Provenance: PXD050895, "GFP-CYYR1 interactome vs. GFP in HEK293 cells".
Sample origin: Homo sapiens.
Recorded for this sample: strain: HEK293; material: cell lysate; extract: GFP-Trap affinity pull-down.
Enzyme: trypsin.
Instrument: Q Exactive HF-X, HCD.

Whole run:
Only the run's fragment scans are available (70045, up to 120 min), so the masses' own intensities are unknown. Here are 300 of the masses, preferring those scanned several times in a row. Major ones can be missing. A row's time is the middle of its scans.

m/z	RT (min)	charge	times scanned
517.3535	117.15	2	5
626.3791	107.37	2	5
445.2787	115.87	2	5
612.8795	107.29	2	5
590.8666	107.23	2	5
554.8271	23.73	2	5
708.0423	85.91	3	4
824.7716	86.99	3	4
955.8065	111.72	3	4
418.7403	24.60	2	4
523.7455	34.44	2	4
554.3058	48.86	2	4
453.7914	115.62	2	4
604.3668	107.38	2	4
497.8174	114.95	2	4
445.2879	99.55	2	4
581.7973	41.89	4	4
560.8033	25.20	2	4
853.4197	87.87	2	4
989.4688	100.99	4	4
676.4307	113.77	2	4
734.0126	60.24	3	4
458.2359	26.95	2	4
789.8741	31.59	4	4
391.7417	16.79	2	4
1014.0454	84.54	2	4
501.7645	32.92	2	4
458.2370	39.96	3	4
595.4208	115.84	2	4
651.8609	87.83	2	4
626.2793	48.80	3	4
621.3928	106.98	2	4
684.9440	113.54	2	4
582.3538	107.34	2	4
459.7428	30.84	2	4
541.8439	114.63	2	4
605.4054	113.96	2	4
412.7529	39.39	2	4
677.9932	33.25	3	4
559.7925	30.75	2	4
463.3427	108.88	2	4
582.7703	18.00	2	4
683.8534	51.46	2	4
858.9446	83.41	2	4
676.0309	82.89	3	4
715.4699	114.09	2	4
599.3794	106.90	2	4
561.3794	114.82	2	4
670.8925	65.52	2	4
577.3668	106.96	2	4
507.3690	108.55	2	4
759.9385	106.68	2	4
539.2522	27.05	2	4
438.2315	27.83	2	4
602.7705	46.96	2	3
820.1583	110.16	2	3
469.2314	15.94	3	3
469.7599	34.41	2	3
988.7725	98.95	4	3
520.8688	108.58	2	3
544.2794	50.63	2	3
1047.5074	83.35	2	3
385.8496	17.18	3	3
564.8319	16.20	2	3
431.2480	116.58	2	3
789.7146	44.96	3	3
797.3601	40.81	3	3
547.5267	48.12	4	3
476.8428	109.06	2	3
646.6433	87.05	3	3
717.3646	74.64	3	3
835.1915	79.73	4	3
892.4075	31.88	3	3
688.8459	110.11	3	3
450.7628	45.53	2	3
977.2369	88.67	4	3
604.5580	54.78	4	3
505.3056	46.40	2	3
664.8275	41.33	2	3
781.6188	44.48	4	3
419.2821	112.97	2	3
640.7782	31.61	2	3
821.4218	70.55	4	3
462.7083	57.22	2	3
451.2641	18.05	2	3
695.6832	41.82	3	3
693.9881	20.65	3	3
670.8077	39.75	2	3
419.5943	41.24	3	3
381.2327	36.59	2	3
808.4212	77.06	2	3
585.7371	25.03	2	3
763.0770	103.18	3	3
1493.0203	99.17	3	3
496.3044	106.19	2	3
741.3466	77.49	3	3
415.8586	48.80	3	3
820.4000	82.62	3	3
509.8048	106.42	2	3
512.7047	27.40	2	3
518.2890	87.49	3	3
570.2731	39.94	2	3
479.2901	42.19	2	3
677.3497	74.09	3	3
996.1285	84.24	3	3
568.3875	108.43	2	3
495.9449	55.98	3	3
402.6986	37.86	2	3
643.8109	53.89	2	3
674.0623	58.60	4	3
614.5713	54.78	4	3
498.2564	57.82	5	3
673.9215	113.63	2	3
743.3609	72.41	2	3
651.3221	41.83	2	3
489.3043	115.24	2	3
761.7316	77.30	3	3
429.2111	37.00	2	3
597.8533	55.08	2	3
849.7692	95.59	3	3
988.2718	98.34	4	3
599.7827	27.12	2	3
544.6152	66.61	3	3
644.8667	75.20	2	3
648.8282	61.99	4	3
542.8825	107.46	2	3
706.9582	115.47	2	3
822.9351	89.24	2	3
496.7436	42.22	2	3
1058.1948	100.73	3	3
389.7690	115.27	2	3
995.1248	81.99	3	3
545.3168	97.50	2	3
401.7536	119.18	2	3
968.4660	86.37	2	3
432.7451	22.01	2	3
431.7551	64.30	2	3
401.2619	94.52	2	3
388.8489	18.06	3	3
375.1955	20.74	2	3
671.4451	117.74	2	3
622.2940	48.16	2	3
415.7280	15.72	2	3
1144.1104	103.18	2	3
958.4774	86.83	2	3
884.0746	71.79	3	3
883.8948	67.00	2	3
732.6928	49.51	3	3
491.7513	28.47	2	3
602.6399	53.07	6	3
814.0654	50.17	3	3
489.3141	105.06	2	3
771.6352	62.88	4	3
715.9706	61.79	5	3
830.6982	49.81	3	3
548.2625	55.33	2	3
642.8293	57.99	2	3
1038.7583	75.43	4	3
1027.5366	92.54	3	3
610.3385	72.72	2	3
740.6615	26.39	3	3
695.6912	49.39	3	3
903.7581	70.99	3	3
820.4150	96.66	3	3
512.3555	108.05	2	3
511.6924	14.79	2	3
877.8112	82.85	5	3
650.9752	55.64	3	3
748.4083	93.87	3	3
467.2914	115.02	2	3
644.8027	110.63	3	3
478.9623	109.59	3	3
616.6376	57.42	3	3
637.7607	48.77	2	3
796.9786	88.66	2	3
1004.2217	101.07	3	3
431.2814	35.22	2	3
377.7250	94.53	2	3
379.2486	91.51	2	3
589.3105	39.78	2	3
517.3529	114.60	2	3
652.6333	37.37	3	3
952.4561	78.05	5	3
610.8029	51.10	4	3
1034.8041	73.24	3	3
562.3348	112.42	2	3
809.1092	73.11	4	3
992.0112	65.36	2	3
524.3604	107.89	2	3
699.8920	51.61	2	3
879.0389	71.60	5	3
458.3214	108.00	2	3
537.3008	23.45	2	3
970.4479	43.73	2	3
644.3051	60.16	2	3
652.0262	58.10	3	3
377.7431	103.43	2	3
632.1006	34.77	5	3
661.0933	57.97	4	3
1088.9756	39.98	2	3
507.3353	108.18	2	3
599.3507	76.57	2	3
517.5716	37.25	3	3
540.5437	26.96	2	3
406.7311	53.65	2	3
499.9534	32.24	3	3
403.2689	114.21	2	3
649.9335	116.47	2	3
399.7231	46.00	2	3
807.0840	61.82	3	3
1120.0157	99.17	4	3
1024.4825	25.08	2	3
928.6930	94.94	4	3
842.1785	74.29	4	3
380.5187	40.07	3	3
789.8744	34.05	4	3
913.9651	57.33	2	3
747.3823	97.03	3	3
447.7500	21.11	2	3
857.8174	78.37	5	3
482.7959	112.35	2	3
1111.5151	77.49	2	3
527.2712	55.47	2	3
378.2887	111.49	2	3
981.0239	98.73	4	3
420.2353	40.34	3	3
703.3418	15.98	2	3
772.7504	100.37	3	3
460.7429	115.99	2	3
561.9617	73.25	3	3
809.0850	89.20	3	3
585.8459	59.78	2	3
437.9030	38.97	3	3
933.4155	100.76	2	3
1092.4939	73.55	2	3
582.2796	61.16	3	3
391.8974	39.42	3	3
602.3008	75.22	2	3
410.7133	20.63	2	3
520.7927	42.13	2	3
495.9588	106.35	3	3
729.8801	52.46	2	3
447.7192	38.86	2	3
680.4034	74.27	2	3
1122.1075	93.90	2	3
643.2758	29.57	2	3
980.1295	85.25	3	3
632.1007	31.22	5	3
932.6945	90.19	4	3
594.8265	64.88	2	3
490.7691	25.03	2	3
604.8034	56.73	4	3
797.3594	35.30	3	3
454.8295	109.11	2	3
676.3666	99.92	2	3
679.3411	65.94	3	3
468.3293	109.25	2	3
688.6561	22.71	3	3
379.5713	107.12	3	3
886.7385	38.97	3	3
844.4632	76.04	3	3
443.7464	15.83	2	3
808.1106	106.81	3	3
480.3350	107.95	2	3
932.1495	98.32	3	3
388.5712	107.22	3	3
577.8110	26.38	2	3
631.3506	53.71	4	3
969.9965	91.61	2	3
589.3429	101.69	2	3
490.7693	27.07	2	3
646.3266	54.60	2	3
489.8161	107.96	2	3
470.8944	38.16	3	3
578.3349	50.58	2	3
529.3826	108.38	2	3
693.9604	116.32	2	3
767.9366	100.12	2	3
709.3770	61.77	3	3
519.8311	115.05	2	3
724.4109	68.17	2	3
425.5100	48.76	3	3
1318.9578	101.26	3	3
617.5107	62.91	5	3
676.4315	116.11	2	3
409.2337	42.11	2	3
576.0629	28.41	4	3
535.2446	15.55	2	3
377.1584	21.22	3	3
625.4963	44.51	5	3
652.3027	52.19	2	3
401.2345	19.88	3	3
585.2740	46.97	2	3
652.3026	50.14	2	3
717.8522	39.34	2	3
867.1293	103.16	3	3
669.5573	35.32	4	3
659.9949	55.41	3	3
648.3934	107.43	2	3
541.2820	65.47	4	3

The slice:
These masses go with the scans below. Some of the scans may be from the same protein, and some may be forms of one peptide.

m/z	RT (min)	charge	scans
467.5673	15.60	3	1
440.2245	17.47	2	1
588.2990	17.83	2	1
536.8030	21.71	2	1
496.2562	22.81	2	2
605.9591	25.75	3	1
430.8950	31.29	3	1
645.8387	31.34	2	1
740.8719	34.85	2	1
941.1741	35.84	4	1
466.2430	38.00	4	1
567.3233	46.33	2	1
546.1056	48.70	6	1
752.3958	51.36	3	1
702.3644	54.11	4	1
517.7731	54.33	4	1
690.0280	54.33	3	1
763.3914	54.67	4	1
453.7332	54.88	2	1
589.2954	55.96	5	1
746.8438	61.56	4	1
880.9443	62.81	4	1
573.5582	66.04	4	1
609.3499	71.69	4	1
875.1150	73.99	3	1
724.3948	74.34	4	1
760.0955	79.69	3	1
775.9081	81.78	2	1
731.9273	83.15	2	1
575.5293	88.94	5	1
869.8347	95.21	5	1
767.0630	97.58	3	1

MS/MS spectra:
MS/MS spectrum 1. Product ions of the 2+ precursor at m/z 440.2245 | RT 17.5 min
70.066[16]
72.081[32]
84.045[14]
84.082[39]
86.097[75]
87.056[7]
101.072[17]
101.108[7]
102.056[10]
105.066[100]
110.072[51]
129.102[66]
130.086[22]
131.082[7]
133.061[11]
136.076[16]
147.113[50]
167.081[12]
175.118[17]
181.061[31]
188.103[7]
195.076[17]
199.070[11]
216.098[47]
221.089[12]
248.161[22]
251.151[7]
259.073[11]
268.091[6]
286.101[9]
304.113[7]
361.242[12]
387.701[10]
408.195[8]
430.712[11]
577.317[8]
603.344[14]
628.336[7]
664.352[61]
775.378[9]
Explained peaks: 147.113 [y1] | 248.161 [y2] | 361.242 [y3] | 577.317 [y5] | 664.352 [y6] | 216.098 [b2] | 129.102 [y1-H2O] | 130.086 [y1-NH3] | 775.378 [y7-NH3] | 387.701 [y7-H2O²⁺] | 199.070 [b2-NH3] | 286.101 [b3-NH3] | 188.103 [a2] | 304.113 [internal SSE] | 84.045 [E-H2O immonium] | 84.082 [K-NH3 immonium] | 86.097 [L/I immonium] | 101.072 [Q immonium] | 101.108 [K immonium] | 102.056 [E immonium]
Best hit: SQSSELTK
ID confidence: 99%
Protein: HBS1-like protein (HBS1L, Q9Y450)

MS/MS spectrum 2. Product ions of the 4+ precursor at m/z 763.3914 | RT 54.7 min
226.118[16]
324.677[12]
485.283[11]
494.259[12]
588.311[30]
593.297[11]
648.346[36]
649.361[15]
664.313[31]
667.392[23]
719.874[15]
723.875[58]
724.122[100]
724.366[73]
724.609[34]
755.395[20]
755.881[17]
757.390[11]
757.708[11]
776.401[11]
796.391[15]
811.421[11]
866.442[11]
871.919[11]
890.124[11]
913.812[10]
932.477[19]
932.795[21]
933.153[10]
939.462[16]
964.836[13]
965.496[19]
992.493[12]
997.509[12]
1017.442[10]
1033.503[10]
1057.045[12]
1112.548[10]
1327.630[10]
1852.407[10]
Explained peaks: 494.259 [y4] | 871.919 [y16²⁺] | 992.493 [y18²⁺] | 932.477 [y28³⁺] | 964.836 [y29³⁺] | 723.875 [y29⁴⁺] | 724.122 [y29⁴⁺ 13C] | 724.366 [y29⁴⁺ 13C2]
Best hit: SAPGAASAAAALKQLGDSPAEDKSSFKPYSK
ID confidence: 60%
Could also be: none of these (prob. 40%)
Protein: Zinc finger protein 703 (ZNF703, Q9H7S9), if the peptide is right

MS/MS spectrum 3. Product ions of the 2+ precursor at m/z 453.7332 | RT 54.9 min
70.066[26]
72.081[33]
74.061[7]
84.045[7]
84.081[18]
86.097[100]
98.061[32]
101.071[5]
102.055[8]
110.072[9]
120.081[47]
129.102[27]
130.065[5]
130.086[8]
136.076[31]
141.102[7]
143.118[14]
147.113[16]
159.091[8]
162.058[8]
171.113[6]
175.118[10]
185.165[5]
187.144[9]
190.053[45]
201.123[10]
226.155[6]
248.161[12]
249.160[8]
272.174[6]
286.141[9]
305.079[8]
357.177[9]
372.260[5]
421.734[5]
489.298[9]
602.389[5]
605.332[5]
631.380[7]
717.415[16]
Explained peaks: 147.113 [y1] | 248.161 [y2] | 489.298 [y5] | 602.389 [y6] | 717.415 [y7] | 190.053 [b1] | 305.079 [b2] | 129.102 [y1-H2O] | 130.086 [y1-NH3] | 162.058 [a1] | 421.734 [parent-CH4SO²⁺] | 286.141 [internal DLG] | 357.177 [internal DLGA] | 74.061 [T immonium] | 84.081 [K-NH3 immonium] | 86.097 [L/I immonium]
Best hit: [+42.0106]-M[+15.9949]DLGAITK
ID confidence: 99%
Protein: Phosphoacetylglucosamine mutase (PGM3, O95394)

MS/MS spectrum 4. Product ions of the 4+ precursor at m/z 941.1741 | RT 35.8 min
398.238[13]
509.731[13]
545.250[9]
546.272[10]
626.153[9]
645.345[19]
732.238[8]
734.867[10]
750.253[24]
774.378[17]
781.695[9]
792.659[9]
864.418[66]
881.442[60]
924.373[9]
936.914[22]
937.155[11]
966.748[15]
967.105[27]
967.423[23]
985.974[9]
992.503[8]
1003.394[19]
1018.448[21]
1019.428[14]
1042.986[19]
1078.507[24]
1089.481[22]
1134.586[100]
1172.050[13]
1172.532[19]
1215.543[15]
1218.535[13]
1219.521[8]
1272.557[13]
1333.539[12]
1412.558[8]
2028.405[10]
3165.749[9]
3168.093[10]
Explained peaks: 864.418 [y8] | 992.503 [y9] | 734.867 [y13²⁺] | 1042.986 [y18²⁺] | 1078.507 [y19²⁺] | 1272.557 [y23²⁺] | 546.272 [b4] | 645.345 [b5] | 774.378 [b6] | 1018.448 [b8] | 509.731 [b8²⁺] | 1089.481 [b9] | 545.250 [b9²⁺] | 1218.535 [b10] | 1333.539 [b11] | 966.748 [b25³⁺] | 936.914 [parent-NH3⁴⁺]
Best hit: FRNQVEEDAEDSGEADDEEKPEIHKPGQNSFSK
ID confidence: 90%
Protein: WD repeat and HMG-box DNA-binding protein 1 (WDHD1, O75717)

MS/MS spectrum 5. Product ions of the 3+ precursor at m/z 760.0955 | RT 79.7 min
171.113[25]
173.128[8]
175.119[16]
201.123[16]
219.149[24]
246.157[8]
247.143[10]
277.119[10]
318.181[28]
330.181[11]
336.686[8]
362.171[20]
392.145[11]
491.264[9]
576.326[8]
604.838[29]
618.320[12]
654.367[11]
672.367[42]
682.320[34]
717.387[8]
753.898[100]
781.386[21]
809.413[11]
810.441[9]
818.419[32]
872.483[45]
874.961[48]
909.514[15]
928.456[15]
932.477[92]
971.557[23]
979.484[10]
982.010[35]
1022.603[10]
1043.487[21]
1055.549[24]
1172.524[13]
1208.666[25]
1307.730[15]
Explained peaks: 175.119 [y1] | 246.157 [y2] | 672.367 [y6] | 336.686 [y6²⁺] | 872.483 [y8] | 971.557 [y9] | 810.441 [b7] | 909.514 [b8] | 1022.603 [b9] | 576.326 [b10²⁺] | 1208.666 [b11] | 604.838 [b11²⁺] | 1307.730 [b12] | 654.367 [b12²⁺]
Best hit: LLSRPQDVLEGVVLSPSLEAR
ID confidence: 99%
Protein: ATPase family AAA domain-containing protein 3B (ATAD3B, Q5T9A4) (or a close relative)
Another precursor seems to contribute: LSFEDFVTM[+15.9949]TASR, charge 2, m/z 760.36; its peaks: 201.123 [b2] | 682.320 [y6] | 781.386 [y7] | 928.456 [y8] | 1043.487 [y9] | 1172.524 [y10]

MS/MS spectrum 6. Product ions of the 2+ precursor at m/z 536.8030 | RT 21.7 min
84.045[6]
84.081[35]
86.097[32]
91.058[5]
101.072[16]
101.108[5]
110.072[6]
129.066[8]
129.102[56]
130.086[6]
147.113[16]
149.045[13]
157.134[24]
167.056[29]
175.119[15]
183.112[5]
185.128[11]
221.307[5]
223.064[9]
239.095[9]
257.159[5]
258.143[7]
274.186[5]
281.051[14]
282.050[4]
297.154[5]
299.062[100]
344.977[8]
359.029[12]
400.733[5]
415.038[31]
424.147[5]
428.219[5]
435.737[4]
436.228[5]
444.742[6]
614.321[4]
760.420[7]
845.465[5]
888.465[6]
Explained peaks: 147.113 [y1] | 760.420 [y6] | 444.742 [y7²⁺] | 185.128 [b2] | 129.102 [y1-H2O] | 130.086 [y1-NH3] | 258.143 [y2-H2O] | 435.737 [y7-H2O²⁺] | 436.228 [y7-NH3²⁺] | 157.134 [a2] | 84.045 [E-H2O immonium] | 84.081 [K-NH3 immonium] | 86.097 [L/I immonium] | 101.072 [Q immonium] | 101.108 [K immonium]
Best hit: ALQDIQKEK
ID confidence: 99%
Protein: Early endosome antigen 1 (EEA1, Q15075)

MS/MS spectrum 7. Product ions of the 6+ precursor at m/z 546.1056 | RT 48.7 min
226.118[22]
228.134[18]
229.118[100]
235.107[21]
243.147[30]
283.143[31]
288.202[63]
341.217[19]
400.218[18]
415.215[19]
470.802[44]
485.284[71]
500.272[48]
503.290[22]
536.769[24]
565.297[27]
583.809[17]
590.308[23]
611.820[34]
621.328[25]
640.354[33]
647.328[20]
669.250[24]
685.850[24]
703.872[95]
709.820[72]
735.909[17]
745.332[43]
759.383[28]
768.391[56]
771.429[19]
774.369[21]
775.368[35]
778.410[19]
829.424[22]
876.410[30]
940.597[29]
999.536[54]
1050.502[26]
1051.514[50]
Explained peaks: 940.597 [y8] | 470.802 [y8²⁺] | 669.250 [b5] | 283.143 [a2]
Best hit: YFDENAAEDFEKHESVEYKPPKKPFVK
ID confidence: 60%
Could also be: none of these (prob. 40%)
Protein: Ubiquitin carboxyl-terminal hydrolase 15 (USP15, Q9Y4E8), if the peptide is right

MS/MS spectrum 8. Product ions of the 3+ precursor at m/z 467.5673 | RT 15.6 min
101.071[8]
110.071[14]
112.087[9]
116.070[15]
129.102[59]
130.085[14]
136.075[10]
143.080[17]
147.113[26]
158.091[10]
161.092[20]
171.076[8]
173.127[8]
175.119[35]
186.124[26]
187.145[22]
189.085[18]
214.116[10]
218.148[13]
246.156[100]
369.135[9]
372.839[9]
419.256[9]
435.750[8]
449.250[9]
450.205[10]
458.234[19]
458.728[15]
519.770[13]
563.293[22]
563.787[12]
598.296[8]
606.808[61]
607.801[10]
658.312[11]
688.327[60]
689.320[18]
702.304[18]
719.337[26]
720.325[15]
Explained peaks: 175.119 [y1] | 519.770 [y9²⁺] | 563.293 [y10²⁺] | 606.808 [y11²⁺] | 189.085 [b2] | 158.091 [y1-NH3] | 598.296 [y11-NH3²⁺] | 171.076 [b2-H2O] | 161.092 [a2] | 110.071 [H immonium] | 112.087 [R-NH3 immonium]
Best hit: STSSGHREISSPR
ID confidence: 90%
Protein: Zinc finger CCCH-type antiviral protein 1 (ZC3HAV1, Q7Z2W4)

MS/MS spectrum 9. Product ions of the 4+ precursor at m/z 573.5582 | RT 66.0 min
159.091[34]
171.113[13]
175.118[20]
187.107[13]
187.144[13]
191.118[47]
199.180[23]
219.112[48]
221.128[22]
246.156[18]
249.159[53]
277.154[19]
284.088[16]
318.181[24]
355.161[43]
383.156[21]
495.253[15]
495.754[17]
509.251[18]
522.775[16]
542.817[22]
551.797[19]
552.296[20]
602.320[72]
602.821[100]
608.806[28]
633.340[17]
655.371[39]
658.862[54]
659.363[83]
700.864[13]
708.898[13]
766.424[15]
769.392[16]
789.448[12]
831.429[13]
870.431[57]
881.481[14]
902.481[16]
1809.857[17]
Explained peaks: 633.340 [y5] | 542.817 [b9²⁺] | 655.371 [b11²⁺] | 769.392 [y12-NH3²⁺] | 187.107 [a2] | 159.091 [W immonium]
Best hit: DVIRRPTFVPQWYVQQMK
ID confidence: 60%
Could also be: none of these (prob. 40%)
Protein: Zinc finger CCCH-type antiviral protein 1 (ZC3HAV1, Q7Z2W4), if the peptide is right

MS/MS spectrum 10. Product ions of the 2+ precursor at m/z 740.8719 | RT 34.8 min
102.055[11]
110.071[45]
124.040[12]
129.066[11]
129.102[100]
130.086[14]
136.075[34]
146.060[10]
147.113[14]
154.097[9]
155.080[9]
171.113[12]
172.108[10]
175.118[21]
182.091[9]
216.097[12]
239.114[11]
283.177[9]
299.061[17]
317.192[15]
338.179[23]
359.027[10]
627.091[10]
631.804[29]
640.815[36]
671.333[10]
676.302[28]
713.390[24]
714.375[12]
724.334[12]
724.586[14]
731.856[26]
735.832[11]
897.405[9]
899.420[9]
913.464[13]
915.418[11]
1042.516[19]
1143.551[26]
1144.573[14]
Explained peaks: 175.118 [y1] | 317.192 [y3] | 713.390 [y7] | 913.464 [y9] | 1042.516 [y10] | 1143.551 [y11] | 640.815 [y12²⁺] | 338.179 [b3] | 631.804 [y12-H2O²⁺] | 731.856 [parent-H2O²⁺] | 102.055 [E immonium] | 110.071 [H immonium]
Best hit: SLHTEEAPALDAAR
ID confidence: 99%
Protein: IQ motif and SEC7 domain-containing protein 1 (IQSEC1, Q6DN90)

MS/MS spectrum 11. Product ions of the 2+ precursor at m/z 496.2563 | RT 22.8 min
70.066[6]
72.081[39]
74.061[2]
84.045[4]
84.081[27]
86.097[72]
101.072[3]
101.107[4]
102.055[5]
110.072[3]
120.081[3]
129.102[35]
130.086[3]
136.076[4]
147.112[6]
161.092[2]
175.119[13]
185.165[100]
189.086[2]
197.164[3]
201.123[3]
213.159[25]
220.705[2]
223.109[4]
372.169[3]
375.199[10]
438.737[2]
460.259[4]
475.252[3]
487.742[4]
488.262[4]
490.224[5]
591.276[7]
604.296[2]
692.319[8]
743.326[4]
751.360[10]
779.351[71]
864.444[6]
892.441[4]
Explained peaks: 175.119 [y1] | 375.199 [y3] | 490.224 [y4] | 591.276 [y5] | 692.319 [y6] | 779.351 [y7] | 892.441 [y8] | 213.159 [b2] | 185.165 [a2] | 487.742 [parent-NH3²⁺] | 161.092 [internal ST-CO] | 189.086 [internal ST] | 201.123 [internal IS] | 72.081 [V immonium] | 74.061 [T immonium] | 84.045 [E-H2O immonium] | 86.097 [L/I immonium] | 102.055 [E immonium]
Best hit: VISTTDAER
ID confidence: 99%
Protein: Phosphoacetylglucosamine mutase (PGM3, O95394)

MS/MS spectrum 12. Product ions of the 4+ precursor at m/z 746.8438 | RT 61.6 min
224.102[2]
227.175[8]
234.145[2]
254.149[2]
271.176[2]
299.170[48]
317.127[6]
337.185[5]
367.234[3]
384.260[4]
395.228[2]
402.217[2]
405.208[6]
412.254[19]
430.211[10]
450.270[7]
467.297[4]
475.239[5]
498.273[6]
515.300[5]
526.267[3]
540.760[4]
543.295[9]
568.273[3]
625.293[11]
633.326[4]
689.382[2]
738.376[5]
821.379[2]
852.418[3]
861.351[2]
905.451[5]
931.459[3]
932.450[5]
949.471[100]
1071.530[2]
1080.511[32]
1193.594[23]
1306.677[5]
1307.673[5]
Explained peaks: 234.145 [y2] | 689.382 [y6] | 905.451 [y8] | 861.351 [b14²⁺]
Best hit: NKDDGKWYYFDDSSVSTASEDQIVSK
ID confidence: 60%
Could also be: none of these (prob. 40%)
Protein: Ubiquitin carboxyl-terminal hydrolase 15 (USP15, Q9Y4E8), if the peptide is right
Another precursor seems to contribute: GQILMPNIGYGSNK, charge 2, m/z 746.38; its peaks: 299.170 [b3] | 405.208 [y4] | 412.254 [b4] | 543.295 [b5] | 568.273 [y5] | 625.293 [y6] | 738.376 [y7] | 852.418 [y8] | 949.471 [y9] | 1080.511 [y10] | 1193.594 [y11] | 1306.677 [y12]

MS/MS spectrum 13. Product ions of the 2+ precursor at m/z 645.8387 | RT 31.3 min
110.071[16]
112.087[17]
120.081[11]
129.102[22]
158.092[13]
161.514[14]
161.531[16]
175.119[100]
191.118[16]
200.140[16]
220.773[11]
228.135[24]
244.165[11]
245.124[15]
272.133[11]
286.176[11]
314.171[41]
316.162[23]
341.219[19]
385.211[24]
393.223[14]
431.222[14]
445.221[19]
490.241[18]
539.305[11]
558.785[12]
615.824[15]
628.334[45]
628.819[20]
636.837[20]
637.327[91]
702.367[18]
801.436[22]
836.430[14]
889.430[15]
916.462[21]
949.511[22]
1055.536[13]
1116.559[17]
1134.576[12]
Explained peaks: 175.119 [y1] | 539.305 [y4] | 702.367 [y5] | 801.436 [y6] | 916.462 [y7] | 490.241 [b4] | 889.430 [b7] | 445.221 [b7²⁺] | 1116.559 [b9] | 558.785 [b9²⁺] | 158.092 [y1-NH3] | 272.133 [y2-NH3] | 1055.536 [y8-NH3] | 191.118 [a2] | 636.837 [parent-H2O²⁺] | 637.327 [parent-NH3²⁺] | 200.140 [internal LN-CO] | 228.135 [internal LN] | 110.071 [H immonium] | 112.087 [R-NH3 immonium] | 120.081 [F immonium]
Best hit: AFRDVYHLNR
ID confidence: 99%
Protein: Myc-associated zinc finger protein (MAZ, P56270) (or a close relative)

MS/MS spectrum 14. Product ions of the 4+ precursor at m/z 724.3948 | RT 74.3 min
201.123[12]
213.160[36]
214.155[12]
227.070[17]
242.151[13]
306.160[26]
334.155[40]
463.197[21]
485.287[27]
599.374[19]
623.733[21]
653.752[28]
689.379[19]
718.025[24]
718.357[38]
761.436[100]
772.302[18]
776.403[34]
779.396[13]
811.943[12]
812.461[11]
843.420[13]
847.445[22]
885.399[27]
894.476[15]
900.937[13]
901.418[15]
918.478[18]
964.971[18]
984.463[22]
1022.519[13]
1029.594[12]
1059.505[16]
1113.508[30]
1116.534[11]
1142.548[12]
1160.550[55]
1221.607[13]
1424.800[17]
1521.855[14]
Explained peaks: 1029.594 [y9] | 1424.800 [y13] | 1521.855 [y14] | 761.436 [y14²⁺] | 894.476 [y25³⁺] | 213.160 [b2]
Best hit: VISTTDAERQAVTPPGLQEAINDLVKK via the M+1 peak
ID confidence: 60%
Could also be: none of these (prob. 40%)
Protein: Phosphoacetylglucosamine mutase (PGM3, O95394), if the peptide is right

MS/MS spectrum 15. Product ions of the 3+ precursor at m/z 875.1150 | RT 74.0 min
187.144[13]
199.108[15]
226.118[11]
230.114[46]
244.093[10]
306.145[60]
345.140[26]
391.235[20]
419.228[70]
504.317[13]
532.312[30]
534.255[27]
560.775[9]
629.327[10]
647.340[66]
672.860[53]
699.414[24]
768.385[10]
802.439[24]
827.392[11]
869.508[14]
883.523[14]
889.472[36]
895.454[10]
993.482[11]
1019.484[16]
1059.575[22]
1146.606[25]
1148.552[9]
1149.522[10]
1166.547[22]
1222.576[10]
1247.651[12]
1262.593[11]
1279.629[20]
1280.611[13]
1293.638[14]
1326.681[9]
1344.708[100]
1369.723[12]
Explained peaks: 802.439 [y7] | 889.472 [y8] | 1059.575 [y10] | 1146.606 [y11] | 1247.651 [y12] | 1344.708 [y13] | 672.860 [y13²⁺] | 1019.484 [b10] | 1166.547 [b11] | 1279.629 [b12] | 1149.522 [b11-NH3] | 1262.593 [b12-NH3]
Best hit: QAGFKESDVGFIPTSGLSGENLITR
ID confidence: 90%
Protein: HBS1-like protein (HBS1L, Q9Y450)

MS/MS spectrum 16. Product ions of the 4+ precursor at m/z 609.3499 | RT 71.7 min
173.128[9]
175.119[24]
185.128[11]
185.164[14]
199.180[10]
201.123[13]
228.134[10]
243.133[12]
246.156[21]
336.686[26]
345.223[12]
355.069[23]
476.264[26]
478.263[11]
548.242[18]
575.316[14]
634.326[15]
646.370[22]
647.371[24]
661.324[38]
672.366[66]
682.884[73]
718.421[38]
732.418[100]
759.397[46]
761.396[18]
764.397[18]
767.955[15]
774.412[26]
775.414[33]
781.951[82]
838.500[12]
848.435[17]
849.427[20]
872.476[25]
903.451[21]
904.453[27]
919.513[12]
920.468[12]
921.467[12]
Compared with scan 5, the neutral mass is about 156.11 Da heavier. Recurring here: that scan's y1, y2, y6, y6²⁺ and y8. Shifted by that mass, divided by the ion's charge: that scan's b11²⁺ to 682.884 (b12²⁺ here), b12²⁺ to 732.418 (b13²⁺ here).
Explained peaks: 175.119 [y1] | 246.156 [y2] | 575.316 [y5] | 672.366 [y6] | 336.686 [y6²⁺] | 759.397 [y7] | 872.476 [y8] | 682.884 [b12²⁺] | 732.418 [b13²⁺] | 781.951 [b14²⁺] | 838.500 [b15²⁺] | 173.128 [internal LS-CO] | 201.123 [internal LS] | 243.133 [internal LE]
Best hit: RLLSRPQDVLEGVVLSPSLEAR
ID confidence: 90%
Protein: ATPase family AAA domain-containing protein 3B (ATAD3B, Q5T9A4) (or a close relative)
Another precursor seems to contribute: RFDEILEASDGIMVAR, charge 3, m/z 607.98; its peaks: 345.223 [y3] | 476.264 [y4] | 548.242 [b4] | 646.370 [y6] | 661.324 [b5] | 761.396 [y7] | 774.412 [b6] | 903.451 [b7]

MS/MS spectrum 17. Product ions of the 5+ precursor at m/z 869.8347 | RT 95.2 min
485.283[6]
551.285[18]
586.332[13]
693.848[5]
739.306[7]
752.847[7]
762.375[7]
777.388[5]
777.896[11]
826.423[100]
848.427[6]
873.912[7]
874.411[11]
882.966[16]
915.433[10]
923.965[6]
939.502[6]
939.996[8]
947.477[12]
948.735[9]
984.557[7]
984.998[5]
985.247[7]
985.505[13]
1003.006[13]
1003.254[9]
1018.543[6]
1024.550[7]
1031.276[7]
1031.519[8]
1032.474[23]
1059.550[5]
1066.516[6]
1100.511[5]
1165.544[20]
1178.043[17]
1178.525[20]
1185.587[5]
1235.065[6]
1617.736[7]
Explained peaks: 586.332 [y5] | 848.427 [y7] | 693.848 [y12²⁺] | 777.896 [y14²⁺] | 826.423 [y15²⁺] | 551.285 [y15³⁺] | 882.966 [y16²⁺] | 939.502 [y17²⁺] | 1024.550 [y19²⁺] | 985.505 [y27³⁺] | 739.306 [b6] | 752.847 [b12²⁺] | 873.912 [b14²⁺] | 1032.474 [b17²⁺] | 1178.043 [b20²⁺] | 915.433 [b15-H2O²⁺] | 874.411 [b14²⁺ 13C] | 939.996 [y17²⁺ 13C]
Best hit: [-17.0265]-QHEDFVWLHDTLIETTDYAGLIIPPAPTKPDFDGPREK
ID confidence: 90%
Protein: Sorting nexin-5 (SNX5, Q9Y5X3)

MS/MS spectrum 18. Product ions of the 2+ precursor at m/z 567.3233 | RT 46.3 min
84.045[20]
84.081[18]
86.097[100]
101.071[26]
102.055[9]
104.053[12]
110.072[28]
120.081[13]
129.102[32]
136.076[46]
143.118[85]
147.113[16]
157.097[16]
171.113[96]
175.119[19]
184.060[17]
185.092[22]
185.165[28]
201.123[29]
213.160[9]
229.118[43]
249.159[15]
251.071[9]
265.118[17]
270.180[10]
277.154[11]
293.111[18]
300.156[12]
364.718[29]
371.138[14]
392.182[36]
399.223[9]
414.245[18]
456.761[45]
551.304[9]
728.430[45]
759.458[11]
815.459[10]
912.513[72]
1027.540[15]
Explained peaks: 147.113 [y1] | 759.458 [y7] | 129.102 [y1-H2O] | 201.123 [y2-NH3] | 84.045 [E-H2O immonium] | 84.081 [K-NH3 immonium] | 86.097 [L/I immonium] | 102.055 [E immonium]
Best hit: TSSVVTLEVAK
ID confidence: 45%
Could also be: none of these (prob. 55%)
Protein: Afadin (AFDN, P55196), if the peptide is right
Another precursor seems to contribute: VAVEYLDPSPEVQKK, charge 3, m/z 567.97; its peaks: 171.113 [b2] | 270.180 [b3] | 399.223 [b4] | 728.430 [y6] | 815.459 [y7] | 912.513 [y8] | 1027.540 [y9]

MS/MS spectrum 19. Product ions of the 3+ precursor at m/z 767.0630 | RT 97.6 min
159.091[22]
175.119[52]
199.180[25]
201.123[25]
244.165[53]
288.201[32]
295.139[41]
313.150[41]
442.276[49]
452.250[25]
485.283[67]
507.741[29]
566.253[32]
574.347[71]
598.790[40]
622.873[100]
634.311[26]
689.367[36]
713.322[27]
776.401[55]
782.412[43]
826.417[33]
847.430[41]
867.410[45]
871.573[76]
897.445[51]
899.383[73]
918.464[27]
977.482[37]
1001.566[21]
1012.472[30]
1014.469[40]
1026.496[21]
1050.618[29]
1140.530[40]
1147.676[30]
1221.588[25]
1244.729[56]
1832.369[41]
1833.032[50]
Explained peaks: -
Best hit: unidentified

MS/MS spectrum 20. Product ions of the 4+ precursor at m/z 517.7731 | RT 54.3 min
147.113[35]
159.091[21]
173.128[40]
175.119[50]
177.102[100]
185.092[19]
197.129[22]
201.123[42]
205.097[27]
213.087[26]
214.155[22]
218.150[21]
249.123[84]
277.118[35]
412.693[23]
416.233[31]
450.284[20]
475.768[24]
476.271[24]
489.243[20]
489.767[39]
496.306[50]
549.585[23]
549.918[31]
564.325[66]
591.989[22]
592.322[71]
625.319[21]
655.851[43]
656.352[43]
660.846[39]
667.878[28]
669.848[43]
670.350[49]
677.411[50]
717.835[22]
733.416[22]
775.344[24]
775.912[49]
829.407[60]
Explained peaks: 175.119 [y1] | 450.284 [y3] | 564.325 [y4] | 677.411 [y5] | 667.878 [y11²⁺] | 775.912 [y13²⁺] | 277.118 [b2] | 249.123 [a2]
Best hit: FEQLSESAKEELINFKR
ID confidence: 90%
Protein: Sorting nexin-5 (SNX5, Q9Y5X3)

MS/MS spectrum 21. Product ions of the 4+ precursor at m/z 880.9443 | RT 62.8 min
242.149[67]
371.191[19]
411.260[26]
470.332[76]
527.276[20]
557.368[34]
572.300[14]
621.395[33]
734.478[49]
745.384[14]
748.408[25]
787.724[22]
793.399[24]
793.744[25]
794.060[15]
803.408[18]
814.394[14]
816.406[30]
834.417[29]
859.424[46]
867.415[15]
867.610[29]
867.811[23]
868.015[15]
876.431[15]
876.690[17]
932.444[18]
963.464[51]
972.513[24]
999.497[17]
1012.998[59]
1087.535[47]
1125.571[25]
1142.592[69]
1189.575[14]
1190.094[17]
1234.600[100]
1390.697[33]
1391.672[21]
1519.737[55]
Explained peaks: 803.408 [y7] | 1142.592 [y10] | 834.417 [b14²⁺] | 963.464 [b16²⁺] | 1012.998 [b17²⁺] | 1125.571 [b19²⁺] | 1190.094 [b20²⁺] | 876.690 [parent-NH3⁴⁺]
Best hit: ARRPHNAIFVNFEDEEVPKQ[+0.9840]PLEAAAQTWR
ID confidence: 35%
Could also be: ARRPHNAIFVNFEDEEVPKQPLEAAAQTWR via the M+1 peak (prob. 25%); none of these (prob. 40%)
Either deamidation, or the instrument picked a heavier isotope.
Protein: General transcription factor 3C polypeptide 5 (GTF3C5, Q9Y5Q8), if the peptide is right

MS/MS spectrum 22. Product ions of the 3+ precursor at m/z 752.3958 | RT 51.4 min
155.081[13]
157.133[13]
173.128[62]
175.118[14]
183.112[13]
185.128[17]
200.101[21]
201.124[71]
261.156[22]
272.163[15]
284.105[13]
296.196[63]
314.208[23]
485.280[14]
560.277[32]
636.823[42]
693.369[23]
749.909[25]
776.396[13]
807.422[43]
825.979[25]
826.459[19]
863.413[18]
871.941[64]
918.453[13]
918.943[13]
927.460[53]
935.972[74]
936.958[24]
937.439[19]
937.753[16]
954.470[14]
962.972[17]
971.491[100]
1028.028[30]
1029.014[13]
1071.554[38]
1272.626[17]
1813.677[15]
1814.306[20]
Explained peaks: 261.156 [y2] | 560.277 [y5] | 636.823 [y11²⁺] | 693.369 [y12²⁺] | 749.909 [y13²⁺] | 807.422 [y14²⁺] | 871.941 [y15²⁺] | 935.972 [y16²⁺] | 971.491 [y17²⁺] | 1028.028 [y18²⁺] | 201.124 [b2] | 314.208 [b3] | 927.460 [y16-NH3²⁺] | 962.972 [y17-NH3²⁺] | 183.112 [b2-H2O] | 296.196 [b3-H2O] | 173.128 [a2] | 157.133 [internal LA-CO] | 185.128 [internal LA] | 200.101 [internal AQ] | 272.163 [internal SLA]
Best hit: LSLAQEDLISNRNQIGNQNK
ID confidence: 99%
Protein: Early endosome antigen 1 (EEA1, Q15075)

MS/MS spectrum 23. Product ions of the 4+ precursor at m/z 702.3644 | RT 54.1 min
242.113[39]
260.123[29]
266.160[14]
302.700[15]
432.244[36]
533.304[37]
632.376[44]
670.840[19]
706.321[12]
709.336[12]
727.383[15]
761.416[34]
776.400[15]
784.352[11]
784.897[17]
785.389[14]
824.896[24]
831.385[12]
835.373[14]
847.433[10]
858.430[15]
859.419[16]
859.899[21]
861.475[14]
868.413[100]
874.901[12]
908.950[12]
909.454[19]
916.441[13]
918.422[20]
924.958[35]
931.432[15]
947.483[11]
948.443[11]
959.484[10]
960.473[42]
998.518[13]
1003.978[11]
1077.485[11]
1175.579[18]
Explained peaks: 432.244 [y4] | 861.475 [y9] | 998.518 [y10] | 670.840 [y14²⁺] | 727.383 [y15²⁺] | 784.897 [y16²⁺] | 858.430 [y17²⁺] | 908.950 [y18²⁺] | 959.484 [y19²⁺] | 266.160 [b2] | 632.376 [b6] | 909.454 [y18²⁺ 13C]
Best hit: HKPGIVQETTFDLGGDIHSGTALPTSK
ID confidence: 90%
Protein: Afadin (AFDN, P55196)

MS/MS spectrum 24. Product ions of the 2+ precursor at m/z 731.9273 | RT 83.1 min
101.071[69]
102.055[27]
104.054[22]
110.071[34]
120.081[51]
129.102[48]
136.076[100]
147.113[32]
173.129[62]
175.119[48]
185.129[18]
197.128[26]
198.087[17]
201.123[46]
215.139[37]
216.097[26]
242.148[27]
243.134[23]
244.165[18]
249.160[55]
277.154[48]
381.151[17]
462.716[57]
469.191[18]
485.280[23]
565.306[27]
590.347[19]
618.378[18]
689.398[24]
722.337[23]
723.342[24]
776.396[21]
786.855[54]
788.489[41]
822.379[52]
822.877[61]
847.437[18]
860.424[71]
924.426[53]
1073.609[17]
Explained peaks: 147.113 [y1] | 590.347 [y5] | 1073.609 [y9] | 277.154 [b2] | 129.102 [y1-H2O] | 249.160 [a2] | 101.071 [Q immonium] | 102.055 [E immonium] | 136.076 [Y immonium]
Best hit: LYLQELITITQK
ID confidence: 90%
Protein: Proteasome adapter and scaffold protein ECM29 (ECPAS, Q5VYK3)

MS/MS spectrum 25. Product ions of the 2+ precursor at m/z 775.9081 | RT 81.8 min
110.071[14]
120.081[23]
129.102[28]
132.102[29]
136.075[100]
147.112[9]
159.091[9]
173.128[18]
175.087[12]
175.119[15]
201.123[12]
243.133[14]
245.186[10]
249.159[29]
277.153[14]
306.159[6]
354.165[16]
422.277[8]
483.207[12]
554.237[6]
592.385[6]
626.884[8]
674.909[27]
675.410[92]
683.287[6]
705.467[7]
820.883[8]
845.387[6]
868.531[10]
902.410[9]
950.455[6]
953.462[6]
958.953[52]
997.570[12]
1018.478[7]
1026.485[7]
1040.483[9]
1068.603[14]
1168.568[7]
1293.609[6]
Explained peaks: 147.112 [y1] | 422.277 [y3] | 592.385 [y5] | 705.467 [y6] | 868.531 [y7] | 997.570 [y8] | 1068.603 [y9] | 354.165 [b3] | 483.207 [b4] | 554.237 [b5] | 683.287 [b6] | 129.102 [y1-H2O] | 120.081 [F immonium] | 136.075 [Y immonium]
Best hit: [-17.0265]-QELEAEYLAVFKK
ID confidence: 99%
Protein: Sorting nexin-5 (SNX5, Q9Y5X3)

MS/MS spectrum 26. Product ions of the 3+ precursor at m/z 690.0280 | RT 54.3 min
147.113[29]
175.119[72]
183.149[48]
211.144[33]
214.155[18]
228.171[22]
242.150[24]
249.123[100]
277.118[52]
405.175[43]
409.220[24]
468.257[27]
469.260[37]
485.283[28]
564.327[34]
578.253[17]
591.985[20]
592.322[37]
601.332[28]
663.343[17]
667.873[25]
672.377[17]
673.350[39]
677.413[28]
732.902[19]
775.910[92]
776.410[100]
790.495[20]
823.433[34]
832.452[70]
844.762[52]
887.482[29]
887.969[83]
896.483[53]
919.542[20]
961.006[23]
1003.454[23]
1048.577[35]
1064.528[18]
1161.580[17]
Same neutral mass as scan 20, at another charge and at about the same time. The peaks in common include scan 20's b2, y1, y4, y5, y11²⁺ and y13²⁺.
Explained peaks: 175.119 [y1] | 564.327 [y4] | 677.413 [y5] | 790.495 [y6] | 919.542 [y7] | 1048.577 [y8] | 667.873 [y11²⁺] | 775.910 [y13²⁺] | 832.452 [y14²⁺] | 896.483 [y15²⁺] | 961.006 [y16²⁺] | 277.118 [b2] | 405.175 [b3] | 887.482 [y15-H2O²⁺] | 887.969 [y15-NH3²⁺] | 249.123 [a2] | 214.155 [internal QL-CO] | 242.150 [internal QL] | 776.410 [y13²⁺ 13C]
Best hit: FEQLSESAKEELINFKR
ID confidence: 99%
Protein: Sorting nexin-5 (SNX5, Q9Y5X3)

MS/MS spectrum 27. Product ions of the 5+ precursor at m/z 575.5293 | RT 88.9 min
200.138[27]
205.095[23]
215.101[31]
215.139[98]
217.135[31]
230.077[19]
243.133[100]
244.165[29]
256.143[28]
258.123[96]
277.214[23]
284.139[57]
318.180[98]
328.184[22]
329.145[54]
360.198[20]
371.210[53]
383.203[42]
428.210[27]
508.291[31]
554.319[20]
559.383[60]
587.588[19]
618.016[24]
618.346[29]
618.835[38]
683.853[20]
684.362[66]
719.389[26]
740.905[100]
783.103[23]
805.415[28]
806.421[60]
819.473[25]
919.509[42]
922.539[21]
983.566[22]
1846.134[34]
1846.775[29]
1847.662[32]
Explained peaks: 508.291 [y4] | 719.389 [y6] | 360.198 [y6²⁺] | 806.421 [y7] | 919.509 [y8] | 819.473 [y14²⁺] | 618.016 [y16³⁺] | 783.103 [y20³⁺] | 329.145 [b3] | 428.210 [b4] | 328.184 [internal VLD] | 383.203 [internal VPW] | 618.346 [y16³⁺ 13C]
Best hit: VNDVVPWVLDVILNKHIISPNPHVR
ID confidence: 90%
Protein: Proteasome adapter and scaffold protein ECM29 (ECPAS, Q5VYK3)

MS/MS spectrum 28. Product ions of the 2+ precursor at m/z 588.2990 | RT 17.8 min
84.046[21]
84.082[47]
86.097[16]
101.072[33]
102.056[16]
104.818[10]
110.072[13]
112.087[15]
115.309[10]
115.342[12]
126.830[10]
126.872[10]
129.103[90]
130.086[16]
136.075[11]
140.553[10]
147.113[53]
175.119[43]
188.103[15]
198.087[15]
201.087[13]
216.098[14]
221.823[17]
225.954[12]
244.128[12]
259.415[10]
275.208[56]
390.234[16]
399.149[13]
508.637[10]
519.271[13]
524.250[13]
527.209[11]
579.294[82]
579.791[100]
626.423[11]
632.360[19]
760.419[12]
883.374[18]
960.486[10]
Explained peaks: 147.113 [y1] | 275.208 [y2] | 390.234 [y3] | 519.271 [y4] | 632.360 [y5] | 760.419 [y6] | 216.098 [b2] | 129.103 [y1-H2O] | 130.086 [y1-NH3] | 198.087 [b2-H2O] | 399.149 [b4-NH3] | 527.209 [b5-NH3] | 883.374 [b8-H2O] | 101.072 [a1] | 188.103 [a2] | 579.294 [parent-H2O²⁺] | 201.087 [internal AE] | 244.128 [internal DK] | 84.046 [E-H2O immonium] | 84.082 [K-NH3 immonium] | 86.097 [L/I immonium] | 102.056 [E immonium] | 579.791 [parent-H2O²⁺ 13C]
Best hit: QSAEQLEDKK
ID confidence: 99%
Protein: Phosphoacetylglucosamine mutase (PGM3, O95394)

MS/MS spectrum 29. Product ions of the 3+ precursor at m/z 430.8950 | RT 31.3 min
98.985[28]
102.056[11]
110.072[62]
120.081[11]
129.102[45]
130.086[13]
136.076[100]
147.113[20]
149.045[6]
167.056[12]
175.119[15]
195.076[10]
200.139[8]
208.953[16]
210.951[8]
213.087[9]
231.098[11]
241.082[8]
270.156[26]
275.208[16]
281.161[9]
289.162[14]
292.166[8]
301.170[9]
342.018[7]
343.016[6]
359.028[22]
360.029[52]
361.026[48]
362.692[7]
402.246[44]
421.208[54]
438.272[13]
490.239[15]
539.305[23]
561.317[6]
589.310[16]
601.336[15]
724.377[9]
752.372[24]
Same neutral mass as scan 13, at another charge and at about the same time. Shared peaks include that scan's b4, y1 and y4.
Explained peaks: 175.119 [y1] | 289.162 [y2] | 402.246 [y3] | 539.305 [y4] | 270.156 [y4²⁺] | 490.239 [b4] | 589.310 [b5] | 752.372 [b6] | 561.317 [a5] | 724.377 [a6] | 110.072 [H immonium] | 120.081 [F immonium] | 136.076 [Y immonium]
Best hit: AFRDVYHLNR
ID confidence: 99%
Protein: Myc-associated zinc finger protein (MAZ, P56270) (or a close relative)

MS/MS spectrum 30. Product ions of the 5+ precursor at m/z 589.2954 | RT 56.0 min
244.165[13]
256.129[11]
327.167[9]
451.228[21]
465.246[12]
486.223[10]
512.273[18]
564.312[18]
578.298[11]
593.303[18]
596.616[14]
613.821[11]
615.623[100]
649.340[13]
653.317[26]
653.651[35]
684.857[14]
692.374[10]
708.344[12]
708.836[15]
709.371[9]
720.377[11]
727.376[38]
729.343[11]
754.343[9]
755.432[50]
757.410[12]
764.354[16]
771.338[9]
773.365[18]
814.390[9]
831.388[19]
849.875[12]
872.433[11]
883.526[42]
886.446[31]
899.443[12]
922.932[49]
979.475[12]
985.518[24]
Explained peaks: -
Best hit: unidentified

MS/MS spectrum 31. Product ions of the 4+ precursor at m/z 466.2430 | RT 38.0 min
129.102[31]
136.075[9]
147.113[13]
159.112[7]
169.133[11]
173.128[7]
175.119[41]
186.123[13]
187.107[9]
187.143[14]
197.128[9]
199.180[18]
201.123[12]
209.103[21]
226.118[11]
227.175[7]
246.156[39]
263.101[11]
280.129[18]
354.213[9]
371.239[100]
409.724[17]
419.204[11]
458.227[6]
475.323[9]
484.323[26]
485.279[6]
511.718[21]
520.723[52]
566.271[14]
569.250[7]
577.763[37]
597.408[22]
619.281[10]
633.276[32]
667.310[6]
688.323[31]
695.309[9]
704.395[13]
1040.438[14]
Explained peaks: 175.119 [y1] | 371.239 [y3] | 186.123 [y3²⁺] | 484.323 [y4] | 597.408 [y5] | 209.103 [b2] | 1040.438 [b10] | 520.723 [b10²⁺] | 569.250 [b11²⁺] | 633.276 [b12²⁺] | 354.213 [y3-NH3] | 511.718 [b10-H2O²⁺] | 169.133 [internal PV-CO] | 197.128 [internal PV] | 199.180 [internal LL-CO] | 226.118 [internal PQ] | 227.175 [internal LL]
Best hit: AHDERSEASGPQLLPVR
ID confidence: 90%
Protein: NAD kinase 2, mitochondrial (NADK2, Q4G0N4)

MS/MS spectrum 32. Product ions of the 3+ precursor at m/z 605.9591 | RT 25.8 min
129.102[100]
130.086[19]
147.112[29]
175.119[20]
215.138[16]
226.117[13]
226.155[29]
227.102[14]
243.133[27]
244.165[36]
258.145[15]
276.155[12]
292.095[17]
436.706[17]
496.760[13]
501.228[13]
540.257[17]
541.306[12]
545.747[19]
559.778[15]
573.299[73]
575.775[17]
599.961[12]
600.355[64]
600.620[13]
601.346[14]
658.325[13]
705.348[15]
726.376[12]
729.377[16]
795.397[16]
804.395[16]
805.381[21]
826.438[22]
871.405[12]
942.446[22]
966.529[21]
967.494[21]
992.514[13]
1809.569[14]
Explained peaks: 175.119 [y1] | 729.377 [y7] | 826.438 [y8] | 545.747 [y10²⁺] | 658.325 [y12²⁺] | 501.228 [b4] | 726.376 [b6] | 992.514 [y10-H3PO4] | 496.760 [y10-H3PO4²⁺] | 795.397 [y15-H3PO4²⁺] | 226.117 [b2-H2O] | 227.102 [b2-NH3] | 559.778 [b10-H3PO4²⁺] | 573.299 [parent-H3PO4³⁺] | 599.961 [parent-H2O³⁺] | 258.145 [internal AVS]
Best hit: KDQEPKPS[+79.9663]PEPAAVSR
ID confidence: 90%
Protein: Zinc finger protein 703 (ZNF703, Q9H7S9)

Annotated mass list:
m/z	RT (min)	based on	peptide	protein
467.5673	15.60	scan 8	STSSGHREISSPR	ZC3HAV1
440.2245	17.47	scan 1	SQSSELTK	HBS1L
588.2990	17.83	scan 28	QSAEQLEDKK	PGM3
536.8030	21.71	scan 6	ALQDIQKEK	EEA1
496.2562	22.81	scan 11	VISTTDAER	PGM3
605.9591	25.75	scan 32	KDQEPKPS[+79.9663]PEPAAVSR	ZNF703
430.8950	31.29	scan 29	AFRDVYHLNR	MAZ (or a close relative)
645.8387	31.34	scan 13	AFRDVYHLNR	MAZ (or a close relative)
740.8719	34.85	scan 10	SLHTEEAPALDAAR	IQSEC1
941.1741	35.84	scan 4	FRNQVEEDAEDSGEADDEEKPEIHKPGQNSFSK	WDHD1
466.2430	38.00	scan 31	AHDERSEASGPQLLPVR	NADK2
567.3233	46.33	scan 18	TSSVVTLEVAK (only a guess)	AFDN, if the peptide is right
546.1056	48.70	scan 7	YFDENAAEDFEKHESVEYKPPKKPFVK (uncertain)	USP15, if the peptide is right
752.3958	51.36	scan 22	LSLAQEDLISNRNQIGNQNK	EEA1
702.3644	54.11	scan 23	HKPGIVQETTFDLGGDIHSGTALPTSK	AFDN
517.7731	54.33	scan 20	FEQLSESAKEELINFKR	SNX5
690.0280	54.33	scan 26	FEQLSESAKEELINFKR	SNX5
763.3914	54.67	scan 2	SAPGAASAAAALKQLGDSPAEDKSSFKPYSK (uncertain)	ZNF703, if the peptide is right
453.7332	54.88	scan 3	[+42.0106]-M[+15.9949]DLGAITK	PGM3
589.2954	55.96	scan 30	no label	-
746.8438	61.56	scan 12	NKDDGKWYYFDDSSVSTASEDQIVSK (uncertain)	USP15, if the peptide is right
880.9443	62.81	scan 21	ARRPHNAIFVNFEDEEVPKQ[+0.9840]PLEAAAQTWR (only a guess)	GTF3C5, if the peptide is right
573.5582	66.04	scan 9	DVIRRPTFVPQWYVQQMK (uncertain)	ZC3HAV1, if the peptide is right
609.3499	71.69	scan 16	RLLSRPQDVLEGVVLSPSLEAR	ATAD3B (or a close relative)
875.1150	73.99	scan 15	QAGFKESDVGFIPTSGLSGENLITR	HBS1L
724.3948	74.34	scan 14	VISTTDAERQAVTPPGLQEAINDLVKK via the M+1 peak (uncertain)	PGM3, if the peptide is right
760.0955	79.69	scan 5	LLSRPQDVLEGVVLSPSLEAR	ATAD3B (or a close relative)
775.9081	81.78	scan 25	[-17.0265]-QELEAEYLAVFKK	SNX5
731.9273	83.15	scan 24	LYLQELITITQK	ECPAS
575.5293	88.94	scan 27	VNDVVPWVLDVILNKHIISPNPHVR	ECPAS
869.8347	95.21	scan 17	[-17.0265]-QHEDFVWLHDTLIETTDYAGLIIPPAPTKPDFDGPREK	SNX5
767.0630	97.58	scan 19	no label	-

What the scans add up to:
- Scans 1 and 15: 2 peptides of HBS1-like protein (HBS1L, Q9Y450). These scans cover residues 431-463 of its 684 residues.
- Scans 3, 11 and 28: 3 peptides of Phosphoacetylglucosamine mutase (PGM3, O95394). These scans cover residues 1-8, 389-398 and 461-469 of its 542 residues. Scan 14 may belong here too.
- Scans 5 and 16: 2 peptides of ATPase family AAA domain-containing protein 3B (ATAD3B, Q5T9A4). These scans cover residues 306-327 of its 648 residues. Each could also come from a close relative.
- Scans 6 and 22: 2 peptides of Early endosome antigen 1 (EEA1, Q15075). These scans cover residues 1056-1075 and 1104-1112 of its 1411 residues.
- Scans 17, 20, 25 and 26: 3 peptides of Sorting nexin-5 (SNX5, Q9Y5X3). These scans cover residues 68-105, 126-138 and 350-366 of its 404 residues.
- Scans 24 and 27: 2 peptides of Proteasome adapter and scaffold protein ECM29 (ECPAS, Q5VYK3). These scans cover residues 935-959 and 1523-1534 of its 1845 residues.